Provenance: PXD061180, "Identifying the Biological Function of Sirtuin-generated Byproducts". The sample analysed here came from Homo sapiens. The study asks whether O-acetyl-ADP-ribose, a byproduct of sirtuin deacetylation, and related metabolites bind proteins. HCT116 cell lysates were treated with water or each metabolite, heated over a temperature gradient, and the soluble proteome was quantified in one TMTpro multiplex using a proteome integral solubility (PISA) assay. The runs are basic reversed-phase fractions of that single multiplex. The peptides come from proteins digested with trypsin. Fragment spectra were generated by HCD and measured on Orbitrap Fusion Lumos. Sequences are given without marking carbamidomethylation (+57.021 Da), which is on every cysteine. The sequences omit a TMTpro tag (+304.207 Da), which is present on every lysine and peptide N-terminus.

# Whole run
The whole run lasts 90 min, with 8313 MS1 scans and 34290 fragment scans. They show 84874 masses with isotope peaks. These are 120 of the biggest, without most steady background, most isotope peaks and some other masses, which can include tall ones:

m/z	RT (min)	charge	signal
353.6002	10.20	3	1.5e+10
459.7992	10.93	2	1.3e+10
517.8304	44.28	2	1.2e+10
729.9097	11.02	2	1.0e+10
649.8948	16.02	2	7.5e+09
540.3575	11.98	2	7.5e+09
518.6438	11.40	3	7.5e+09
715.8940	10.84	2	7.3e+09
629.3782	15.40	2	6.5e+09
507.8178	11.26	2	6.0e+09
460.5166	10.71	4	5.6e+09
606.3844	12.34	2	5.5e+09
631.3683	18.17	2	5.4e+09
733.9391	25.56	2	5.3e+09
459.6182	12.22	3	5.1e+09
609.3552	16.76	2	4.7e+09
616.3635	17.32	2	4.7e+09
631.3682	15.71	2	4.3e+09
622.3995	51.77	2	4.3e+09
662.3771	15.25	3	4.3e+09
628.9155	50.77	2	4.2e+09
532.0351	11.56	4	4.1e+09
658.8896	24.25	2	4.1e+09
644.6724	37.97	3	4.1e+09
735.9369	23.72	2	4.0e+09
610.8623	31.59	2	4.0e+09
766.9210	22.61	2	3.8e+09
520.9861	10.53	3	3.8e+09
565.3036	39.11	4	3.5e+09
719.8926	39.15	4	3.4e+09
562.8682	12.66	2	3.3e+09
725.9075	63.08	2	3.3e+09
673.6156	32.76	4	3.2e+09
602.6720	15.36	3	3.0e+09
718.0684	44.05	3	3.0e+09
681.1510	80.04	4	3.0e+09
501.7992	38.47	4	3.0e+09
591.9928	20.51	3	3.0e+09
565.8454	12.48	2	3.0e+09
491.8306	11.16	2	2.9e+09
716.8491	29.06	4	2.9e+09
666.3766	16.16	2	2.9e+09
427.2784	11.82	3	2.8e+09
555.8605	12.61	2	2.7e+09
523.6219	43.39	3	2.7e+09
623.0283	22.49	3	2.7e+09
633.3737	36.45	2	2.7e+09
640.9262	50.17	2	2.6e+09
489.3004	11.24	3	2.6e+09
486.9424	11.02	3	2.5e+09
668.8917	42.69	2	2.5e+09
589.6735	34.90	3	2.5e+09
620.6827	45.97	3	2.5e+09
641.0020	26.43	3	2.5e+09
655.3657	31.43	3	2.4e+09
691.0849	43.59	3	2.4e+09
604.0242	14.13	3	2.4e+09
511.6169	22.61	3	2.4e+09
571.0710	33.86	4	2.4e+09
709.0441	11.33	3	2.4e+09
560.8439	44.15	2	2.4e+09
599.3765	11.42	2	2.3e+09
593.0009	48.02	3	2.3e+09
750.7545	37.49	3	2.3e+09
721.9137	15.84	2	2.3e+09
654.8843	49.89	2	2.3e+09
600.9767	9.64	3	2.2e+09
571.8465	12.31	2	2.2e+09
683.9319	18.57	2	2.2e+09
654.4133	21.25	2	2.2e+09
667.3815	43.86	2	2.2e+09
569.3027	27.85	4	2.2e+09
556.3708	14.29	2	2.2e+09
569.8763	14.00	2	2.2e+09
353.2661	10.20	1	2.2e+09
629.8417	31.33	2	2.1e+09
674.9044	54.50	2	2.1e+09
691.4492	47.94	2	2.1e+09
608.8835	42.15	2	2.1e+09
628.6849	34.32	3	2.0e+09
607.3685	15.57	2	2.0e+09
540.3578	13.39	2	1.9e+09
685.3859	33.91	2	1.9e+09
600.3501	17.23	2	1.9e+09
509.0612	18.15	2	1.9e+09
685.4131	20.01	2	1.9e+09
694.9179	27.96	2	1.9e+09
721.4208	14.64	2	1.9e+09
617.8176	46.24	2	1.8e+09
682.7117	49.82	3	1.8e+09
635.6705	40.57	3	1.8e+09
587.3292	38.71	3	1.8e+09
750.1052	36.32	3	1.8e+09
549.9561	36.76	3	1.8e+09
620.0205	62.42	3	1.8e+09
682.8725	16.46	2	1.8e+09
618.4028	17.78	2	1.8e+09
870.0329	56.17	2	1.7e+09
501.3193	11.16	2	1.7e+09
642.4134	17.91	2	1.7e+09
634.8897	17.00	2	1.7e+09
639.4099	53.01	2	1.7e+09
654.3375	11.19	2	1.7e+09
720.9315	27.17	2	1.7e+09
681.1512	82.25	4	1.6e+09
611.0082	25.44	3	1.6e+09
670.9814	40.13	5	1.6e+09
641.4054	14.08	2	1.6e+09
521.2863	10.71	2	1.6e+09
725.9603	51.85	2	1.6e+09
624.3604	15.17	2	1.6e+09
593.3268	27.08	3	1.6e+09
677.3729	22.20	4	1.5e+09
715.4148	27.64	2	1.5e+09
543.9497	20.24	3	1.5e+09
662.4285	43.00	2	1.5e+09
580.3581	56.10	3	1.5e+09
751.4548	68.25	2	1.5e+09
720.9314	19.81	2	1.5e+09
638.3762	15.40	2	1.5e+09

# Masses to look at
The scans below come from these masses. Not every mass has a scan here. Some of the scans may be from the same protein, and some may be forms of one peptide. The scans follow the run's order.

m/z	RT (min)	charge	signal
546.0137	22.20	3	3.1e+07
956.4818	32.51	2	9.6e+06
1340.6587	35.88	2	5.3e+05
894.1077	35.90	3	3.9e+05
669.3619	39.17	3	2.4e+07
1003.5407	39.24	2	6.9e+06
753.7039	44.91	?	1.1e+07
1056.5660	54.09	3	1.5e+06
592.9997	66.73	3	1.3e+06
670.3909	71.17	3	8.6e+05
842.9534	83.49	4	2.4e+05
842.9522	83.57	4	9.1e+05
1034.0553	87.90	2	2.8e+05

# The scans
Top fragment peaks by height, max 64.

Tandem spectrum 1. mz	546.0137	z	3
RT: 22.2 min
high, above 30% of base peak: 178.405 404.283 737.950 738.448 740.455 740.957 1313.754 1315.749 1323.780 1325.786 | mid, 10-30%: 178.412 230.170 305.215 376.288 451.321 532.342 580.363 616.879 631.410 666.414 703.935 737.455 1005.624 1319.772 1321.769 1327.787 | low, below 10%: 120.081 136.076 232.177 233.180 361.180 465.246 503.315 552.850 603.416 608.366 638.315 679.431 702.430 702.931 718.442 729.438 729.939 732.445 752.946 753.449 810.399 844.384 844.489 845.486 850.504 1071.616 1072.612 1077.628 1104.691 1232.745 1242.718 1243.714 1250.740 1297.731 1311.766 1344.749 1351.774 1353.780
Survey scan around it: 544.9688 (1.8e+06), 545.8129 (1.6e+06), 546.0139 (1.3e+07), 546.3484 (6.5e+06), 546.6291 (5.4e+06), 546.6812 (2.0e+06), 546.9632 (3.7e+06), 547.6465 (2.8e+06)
Labelled peaks: nothing assigned
Suggested sequence: no reliable match

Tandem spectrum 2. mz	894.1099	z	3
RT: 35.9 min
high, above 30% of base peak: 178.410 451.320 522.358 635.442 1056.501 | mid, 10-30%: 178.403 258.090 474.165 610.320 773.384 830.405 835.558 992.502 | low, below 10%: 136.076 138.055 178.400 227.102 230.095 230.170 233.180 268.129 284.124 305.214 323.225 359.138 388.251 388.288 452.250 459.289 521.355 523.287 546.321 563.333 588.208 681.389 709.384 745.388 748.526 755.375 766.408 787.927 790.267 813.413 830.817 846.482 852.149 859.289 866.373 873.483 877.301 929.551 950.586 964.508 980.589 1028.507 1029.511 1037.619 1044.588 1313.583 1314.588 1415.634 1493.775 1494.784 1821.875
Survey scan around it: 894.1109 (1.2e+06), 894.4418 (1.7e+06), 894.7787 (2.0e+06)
Labelled peaks: [(522.358, "y(2)"), (1056.501, "b(7)"), (451.320, "y(1)"), (635.442, "y(3)"), (992.502, "b(7)-CH4SO"), (773.384, "b(4)"), (830.405, "b(5)"), (610.320, "b(3)"), (474.165, "int(PCTD)"), (258.090, "int(PC)"), (835.558, "y(5)"), (305.214, "cleaved tag"), (766.408, "b(5)-CH4SO"), (748.526, "y(4)"), (452.250, "b(1)"), (546.321, "b(3)-CH4SO"), (709.384, "b(4)-CH4SO"), (523.287, "b(2)"), (1029.511, "a(7) isotope"), (950.586, "y(6)"), (1314.588, "b(9) isotope"), (588.208, "int(PCTDN)"), (745.388, "a(4)"), (227.102, "int(PE)"), (1028.507, "a(7)"), (230.095, "int(PC-CO)"), (755.375, "b(4)-H2O"), (359.138, "int(PCT)"), (136.076, "imm. Y"), (1037.619, "y(7)"), (459.289, "b(2)-CH4SO"), (1313.583, "b(9)"), (284.124, "int(GPE)")]
Suggested sequence: M[Oxidation]ASYGPEPCTDNSDSLIAK (very strong, 99%)

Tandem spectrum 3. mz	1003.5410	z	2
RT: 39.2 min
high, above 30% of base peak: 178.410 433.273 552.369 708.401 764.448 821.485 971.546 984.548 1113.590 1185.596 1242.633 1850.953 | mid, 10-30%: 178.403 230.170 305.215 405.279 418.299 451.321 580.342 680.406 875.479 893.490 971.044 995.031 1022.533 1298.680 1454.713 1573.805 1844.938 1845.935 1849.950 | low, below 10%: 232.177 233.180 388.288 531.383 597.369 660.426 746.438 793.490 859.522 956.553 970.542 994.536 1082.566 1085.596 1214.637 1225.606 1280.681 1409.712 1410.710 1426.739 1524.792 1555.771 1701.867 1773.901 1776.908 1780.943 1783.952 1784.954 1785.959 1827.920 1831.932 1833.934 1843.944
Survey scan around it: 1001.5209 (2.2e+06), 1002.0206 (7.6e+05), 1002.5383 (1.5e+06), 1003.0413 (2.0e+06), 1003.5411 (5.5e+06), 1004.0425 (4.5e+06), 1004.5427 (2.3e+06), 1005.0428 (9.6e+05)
Labelled peaks: [(764.448, "y(4)"), (1242.633, "b(7)"), (708.401, "b(3)"), (433.273, "b(1)"), (552.369, "y(2)"), (821.485, "b(4)"), (1113.590, "b(6)"), (1185.596, "y(7)"), (984.548, "b(5)"), (580.342, "b(2)"), (451.321, "y(1)"), (1022.533, "y(6)"), (893.490, "y(5)"), (1454.713, "b(9)"), (1298.680, "y(8)"), (305.215, "cleaved tag"), (1573.805, "y(10)"), (995.031, "prec-NH3++"), (875.479, "y(5)-H2O"), (680.406, "a(3)"), (405.279, "a(1)"), (793.490, "a(4)"), (1214.637, "a(7)"), (956.553, "a(5)"), (994.536, "prec-H2O++"), (1426.739, "y(9)"), (1410.710, "y(9)-NH3 isotope"), (1409.712, "y(9)-NH3"), (746.438, "y(4)-H2O"), (1225.606, "b(7)-NH3"), (1280.681, "y(8)-H2O"), (1555.771, "b(10)"), (1085.596, "a(6)")]
Suggested sequence: QFQLYEEPDTK (very strong, 99%)

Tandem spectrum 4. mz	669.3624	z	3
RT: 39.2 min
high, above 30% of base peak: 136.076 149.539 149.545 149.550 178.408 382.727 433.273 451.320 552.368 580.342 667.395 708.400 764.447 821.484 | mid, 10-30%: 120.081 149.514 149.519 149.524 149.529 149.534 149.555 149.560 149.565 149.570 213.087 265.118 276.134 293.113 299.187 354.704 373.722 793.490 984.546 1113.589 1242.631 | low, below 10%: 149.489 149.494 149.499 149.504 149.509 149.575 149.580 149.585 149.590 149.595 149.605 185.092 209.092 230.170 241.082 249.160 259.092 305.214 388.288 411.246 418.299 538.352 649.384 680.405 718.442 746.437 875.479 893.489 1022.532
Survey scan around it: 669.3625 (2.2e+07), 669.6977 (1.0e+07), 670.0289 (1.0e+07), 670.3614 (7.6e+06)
Same neutral mass as scan 3, at another charge and at about the same time. Shared peaks include scan 3's b(5), b(6), b(7), y(1), y(2), y(4), y(5) and y(6).
Labelled peaks: [(708.400, "b(3)"), (764.447, "y(4)"), (821.484, "b(4)"), (136.076, "imm. Y"), (552.368, "y(2)"), (433.273, "b(1)"), (451.320, "y(1)"), (667.395, "y(3)"), (580.342, "b(2)"), (382.727, "y(4)++"), (984.546, "b(5)"), (120.081, "imm. F"), (293.113, "int(YE)"), (1113.589, "b(6)"), (213.087, "int(PD)"), (1242.631, "b(7)"), (793.490, "a(4)"), (373.722, "y(4)-H2O++"), (276.134, "int(FQ)"), (265.118, "int(YE-CO)"), (680.405, "a(3)"), (305.214, "cleaved tag"), (259.092, "int(EE)"), (649.384, "y(3)-H2O"), (185.092, "int(PD-CO)"), (241.082, "int(EE-H2O)"), (893.489, "y(5)"), (875.479, "y(5)-H2O"), (1022.532, "y(6)"), (746.437, "y(4)-H2O")]
Suggested sequence: QFQLYEEPDTK (very strong, 99%)

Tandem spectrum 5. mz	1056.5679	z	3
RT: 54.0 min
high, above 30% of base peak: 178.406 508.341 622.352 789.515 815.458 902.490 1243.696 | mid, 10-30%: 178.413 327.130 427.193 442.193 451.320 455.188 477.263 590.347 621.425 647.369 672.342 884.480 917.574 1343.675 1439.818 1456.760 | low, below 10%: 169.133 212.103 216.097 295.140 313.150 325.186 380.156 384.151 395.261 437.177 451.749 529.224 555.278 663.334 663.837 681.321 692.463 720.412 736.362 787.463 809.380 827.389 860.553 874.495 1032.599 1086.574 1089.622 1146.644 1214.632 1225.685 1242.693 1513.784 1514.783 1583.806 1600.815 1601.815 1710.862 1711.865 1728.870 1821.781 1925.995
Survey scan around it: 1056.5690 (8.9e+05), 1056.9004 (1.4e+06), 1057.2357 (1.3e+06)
Labelled peaks: [(789.515, "y(5)"), (1243.696, "y(11)"), (902.490, "b(7)"), (815.458, "b(6)"), (622.352, "y(11)++"), (508.341, "y(2)"), (647.369, "b(4)"), (1439.818, "y(13)"), (884.480, "b(7)-H2O"), (917.574, "y(7)"), (621.425, "y(3)"), (590.347, "b(3)"), (327.130, "int(PGGD)"), (442.193, "int(PSQE)"), (455.188, "int(PGGDGA)"), (1343.675, "b(11)"), (477.263, "b(2)"), (1456.760, "b(12)"), (451.320, "y(1)"), (1728.870, "b(15)"), (1086.574, "b(9)"), (874.495, "a(7)"), (313.150, "int(PSQ)"), (1214.632, "b(10)"), (295.140, "int(PSQ-H2O)"), (1514.783, "b(13) isotope"), (1513.784, "b(13)"), (395.261, "y(5)++"), (1146.644, "y(10)"), (555.278, "int(PSQEL)"), (1601.815, "b(14) isotope"), (692.463, "y(4)"), (1089.622, "y(9)"), (787.463, "a(6)"), (1600.815, "b(14)"), (325.186, "int(QPV)"), (1032.599, "y(8)"), (1711.865, "b(15)-H2O isotope"), (720.412, "y(13)++"), (384.151, "int(PGGDG)"), (1225.685, "y(11)-H2O"), (216.097, "int(SQ)"), (860.553, "y(6)"), (212.103, "int(PGG)"), (1710.862, "b(15)-H2O")]
Suggested sequence: GDLGPASPSQELGSQPVPGGDGAPALGK (very strong, 99%)

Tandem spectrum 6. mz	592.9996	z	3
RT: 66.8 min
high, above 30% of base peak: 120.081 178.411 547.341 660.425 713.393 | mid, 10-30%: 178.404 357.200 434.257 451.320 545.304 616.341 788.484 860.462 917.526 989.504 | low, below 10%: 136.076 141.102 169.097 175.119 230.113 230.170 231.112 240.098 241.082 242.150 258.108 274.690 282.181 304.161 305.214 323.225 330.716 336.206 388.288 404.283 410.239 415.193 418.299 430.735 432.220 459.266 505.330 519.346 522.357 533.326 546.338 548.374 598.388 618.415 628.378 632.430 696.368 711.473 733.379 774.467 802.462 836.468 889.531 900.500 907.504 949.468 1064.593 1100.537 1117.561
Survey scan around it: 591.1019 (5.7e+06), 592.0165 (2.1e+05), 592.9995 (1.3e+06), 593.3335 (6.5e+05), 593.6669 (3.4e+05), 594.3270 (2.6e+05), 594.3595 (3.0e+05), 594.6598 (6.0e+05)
Labelled peaks: [(713.393, "y(6)"), (547.341, "b(2)"), (660.425, "b(3)"), (120.081, "imm. F"), (917.526, "b(5)"), (434.257, "b(1)"), (788.484, "b(4)"), (860.462, "y(7)"), (616.341, "y(5)"), (989.504, "y(8)"), (357.200, "y(6)++"), (545.304, "y(4)"), (258.108, "int(QE)"), (175.119, "y(1)"), (1117.561, "y(9)"), (519.346, "a(2)"), (169.097, "int(PA)"), (696.368, "y(6)-NH3"), (242.150, "int(IQ)"), (240.098, "int(QE-H2O)"), (432.220, "y(3)"), (305.214, "cleaved tag"), (141.102, "int(PA-CO)"), (889.531, "a(5)"), (1100.537, "y(9)-NH3"), (632.430, "a(3)"), (282.181, "int(PAL)"), (415.193, "y(3)-NH3"), (410.239, "int(PALQ)"), (900.500, "b(5)-NH3"), (230.113, "int(QE-CO)"), (1064.593, "b(6)"), (430.735, "y(7)++"), (304.161, "y(2)")]
Suggested sequence: EIIQEFPALQER (very strong, 99%)

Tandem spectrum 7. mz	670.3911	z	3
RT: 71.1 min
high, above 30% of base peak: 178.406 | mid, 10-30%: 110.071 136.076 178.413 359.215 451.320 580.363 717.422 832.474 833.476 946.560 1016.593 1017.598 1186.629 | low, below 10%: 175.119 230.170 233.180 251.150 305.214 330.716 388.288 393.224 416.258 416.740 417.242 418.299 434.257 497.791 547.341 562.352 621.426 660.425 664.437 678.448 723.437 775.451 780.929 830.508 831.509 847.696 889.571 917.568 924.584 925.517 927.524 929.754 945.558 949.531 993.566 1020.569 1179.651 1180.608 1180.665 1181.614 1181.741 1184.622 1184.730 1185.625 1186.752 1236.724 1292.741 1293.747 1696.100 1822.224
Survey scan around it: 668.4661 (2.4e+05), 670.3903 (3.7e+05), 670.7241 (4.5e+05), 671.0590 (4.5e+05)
Labelled peaks: [(451.320, "y(1)"), (717.422, "y(3)"), (580.363, "y(2)"), (833.476, "b(5) isotope"), (832.474, "b(5)"), (136.076, "imm. Y"), (359.215, "y(3)++"), (110.071, "imm. H"), (1016.593, "b(7)"), (775.451, "b(4)"), (547.341, "b(2)"), (945.558, "b(6)"), (434.257, "b(1)"), (305.214, "cleaved tag"), (830.508, "y(4)"), (1293.747, "b(9) isotope"), (1292.741, "b(9)"), (1179.651, "b(8)"), (660.425, "b(3)"), (917.568, "a(6)"), (993.566, "y(5)"), (562.352, "y(2)-H2O")]
Suggested sequence: EILDGLAYIHEK (very strong, 99%)

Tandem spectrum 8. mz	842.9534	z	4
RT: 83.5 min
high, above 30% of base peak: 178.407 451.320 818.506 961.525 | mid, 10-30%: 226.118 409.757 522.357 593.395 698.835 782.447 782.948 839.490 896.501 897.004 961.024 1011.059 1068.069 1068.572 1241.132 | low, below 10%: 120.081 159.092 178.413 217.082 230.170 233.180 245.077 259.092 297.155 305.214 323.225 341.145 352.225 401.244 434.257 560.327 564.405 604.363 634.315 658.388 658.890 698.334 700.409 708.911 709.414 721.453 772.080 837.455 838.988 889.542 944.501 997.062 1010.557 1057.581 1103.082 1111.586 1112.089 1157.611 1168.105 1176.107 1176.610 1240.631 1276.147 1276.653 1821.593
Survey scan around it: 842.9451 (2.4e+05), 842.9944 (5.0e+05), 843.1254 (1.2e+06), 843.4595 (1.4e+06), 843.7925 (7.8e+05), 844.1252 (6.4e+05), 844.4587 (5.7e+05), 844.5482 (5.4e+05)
Labelled peaks: [(961.525, "b(14)++ isotope"), (818.506, "y(5)"), (451.320, "y(1)"), (1068.572, "b(16)++ isotope"), (593.395, "y(3)"), (522.357, "y(2)"), (409.757, "y(5)++"), (897.004, "b(13)++ isotope"), (961.024, "b(14)++"), (226.118, "int(PQ)"), (896.501, "b(13)++"), (782.948, "b(11)++ isotope"), (1011.059, "b(15)++ isotope"), (1068.069, "b(16)++"), (782.447, "b(11)++"), (709.414, "b(10)++ isotope"), (1276.653, "b(20)++ isotope"), (708.911, "b(10)++"), (297.155, "int(APQ)"), (838.988, "b(12)++"), (658.890, "b(9)++ isotope"), (1176.610, "b(18)++ isotope"), (1112.089, "b(17)++ isotope"), (1010.557, "b(15)++"), (658.388, "b(9)++"), (721.453, "y(4)"), (560.327, "b(7)++"), (120.081, "imm. F"), (305.214, "cleaved tag"), (245.077, "int(DE)"), (401.244, "y(5)-NH3++"), (1103.082, "b(17)-NH3++"), (1240.631, "b(19)++"), (1176.107, "b(18)++"), (259.092, "int(EE)"), (217.082, "int(SE)"), (889.542, "y(6)"), (1276.147, "b(20)++"), (434.257, "b(1)"), (1111.586, "b(17)++")]
Suggested sequence: EYVRPGLPVTFIDEVDSEEAPQAAK (very strong, 99%)

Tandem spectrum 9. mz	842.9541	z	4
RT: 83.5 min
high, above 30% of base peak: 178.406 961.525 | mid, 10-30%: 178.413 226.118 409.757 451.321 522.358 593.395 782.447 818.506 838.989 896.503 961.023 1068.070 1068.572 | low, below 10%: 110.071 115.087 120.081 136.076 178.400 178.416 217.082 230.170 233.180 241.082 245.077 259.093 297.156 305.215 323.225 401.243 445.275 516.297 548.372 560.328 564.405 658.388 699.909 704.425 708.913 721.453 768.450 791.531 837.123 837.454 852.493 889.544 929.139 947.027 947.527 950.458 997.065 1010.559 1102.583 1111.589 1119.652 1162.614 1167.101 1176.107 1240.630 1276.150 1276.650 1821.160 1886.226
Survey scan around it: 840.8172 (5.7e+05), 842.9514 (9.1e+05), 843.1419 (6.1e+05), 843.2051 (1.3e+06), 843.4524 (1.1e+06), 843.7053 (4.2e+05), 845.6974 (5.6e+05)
Same precursor as scan 8 and at about the same time. The peaks in common include scan 8's b(20)++, y(1), y(2), y(3), y(4), y(5), y(5)++ and y(6).
Labelled peaks: [(961.525, "b(14)++ isotope"), (818.506, "y(5)"), (451.321, "y(1)"), (409.757, "y(5)++"), (961.023, "b(14)++"), (522.358, "y(2)"), (593.395, "y(3)"), (1068.572, "b(16)++ isotope"), (896.503, "b(13)++"), (226.118, "int(PQ)"), (782.447, "b(11)++"), (1068.070, "b(16)++"), (838.989, "b(12)++"), (1276.650, "b(20)++ isotope"), (1010.559, "b(15)++"), (1240.630, "b(19)++"), (708.913, "b(10)++"), (1176.107, "b(18)++"), (297.156, "int(APQ)"), (658.388, "b(9)++"), (120.081, "imm. F"), (1276.150, "b(20)++"), (305.215, "cleaved tag"), (1111.589, "b(17)++"), (1102.583, "b(17)-H2O++"), (560.328, "b(7)++"), (245.077, "int(DE)"), (721.453, "y(4)"), (699.909, "b(10)-H2O++"), (217.082, "int(SE)"), (401.243, "y(5)-NH3++"), (445.275, "y(6)++"), (136.076, "imm. Y"), (704.425, "y(4)-NH3"), (259.093, "int(EE)"), (889.544, "y(6)"), (1167.101, "b(18)-H2O++"), (1119.652, "b(7)"), (241.082, "int(EE-H2O)"), (516.297, "int(YVRP)"), (852.493, "b(4)")]
Suggested sequence: EYVRPGLPVTFIDEVDSEEAPQAAK (very strong, 99%)

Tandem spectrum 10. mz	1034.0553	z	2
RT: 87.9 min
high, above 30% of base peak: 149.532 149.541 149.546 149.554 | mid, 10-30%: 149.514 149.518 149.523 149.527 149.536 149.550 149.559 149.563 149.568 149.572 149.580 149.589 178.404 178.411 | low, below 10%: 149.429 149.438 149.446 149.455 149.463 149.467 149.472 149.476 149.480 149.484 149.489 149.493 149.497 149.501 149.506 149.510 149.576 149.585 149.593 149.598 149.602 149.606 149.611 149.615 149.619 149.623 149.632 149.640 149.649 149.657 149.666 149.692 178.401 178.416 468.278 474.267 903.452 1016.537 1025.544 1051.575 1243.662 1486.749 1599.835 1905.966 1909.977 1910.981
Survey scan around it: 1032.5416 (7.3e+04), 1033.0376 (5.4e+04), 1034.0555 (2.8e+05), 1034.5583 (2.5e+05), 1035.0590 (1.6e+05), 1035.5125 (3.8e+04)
Labelled peaks: [(468.278, "b(1)"), (474.267, "y(4)"), (1486.749, "y(13)"), (1599.835, "y(14)"), (1025.544, "prec-NH3++"), (1051.575, "b(6)"), (1243.662, "y(11)"), (903.452, "y(8)"), (1016.537, "y(9)")]
Suggested sequence: YINENLIVNTDELGR (strong, 90%)

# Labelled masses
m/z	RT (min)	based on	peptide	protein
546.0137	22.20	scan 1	no label	-
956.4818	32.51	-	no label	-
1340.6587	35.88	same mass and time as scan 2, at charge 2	M[Oxidation]ASYGPEPCTDNSDSLIAK	AKAP8
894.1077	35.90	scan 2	M[Oxidation]ASYGPEPCTDNSDSLIAK	AKAP8
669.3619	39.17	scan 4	QFQLYEEPDTK	AKAP8
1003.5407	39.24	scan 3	QFQLYEEPDTK	AKAP8
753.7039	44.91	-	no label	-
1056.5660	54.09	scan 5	GDLGPASPSQELGSQPVPGGDGAPALGK	TPRN
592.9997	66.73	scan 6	EIIQEFPALQER	EIF2AK4
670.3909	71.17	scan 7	EILDGLAYIHEK	EIF2AK4
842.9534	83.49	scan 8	EYVRPGLPVTFIDEVDSEEAPQAAK	TPRN
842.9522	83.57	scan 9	EYVRPGLPVTFIDEVDSEEAPQAAK	TPRN
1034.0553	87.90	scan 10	YINENLIVNTDELGR	TCP1

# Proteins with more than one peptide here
- Scans 2, 3 and 4: 2 peptides of A-kinase anchor protein 8 (AKAP8, O43823). These scans cover residues 77-95 and 307-317 of its 692 residues.
- Scans 5, 8 and 9: 2 peptides of Taperin (TPRN, Q4KMQ1). These scans cover residues 356-383 and 447-471 of its 711 residues.
- Scans 6 and 7: 2 peptides of eIF-2-alpha kinase GCN2 (EIF2AK4, Q9P2K8). These scans cover residues 831-842 and 1183-1194 of its 1649 residues.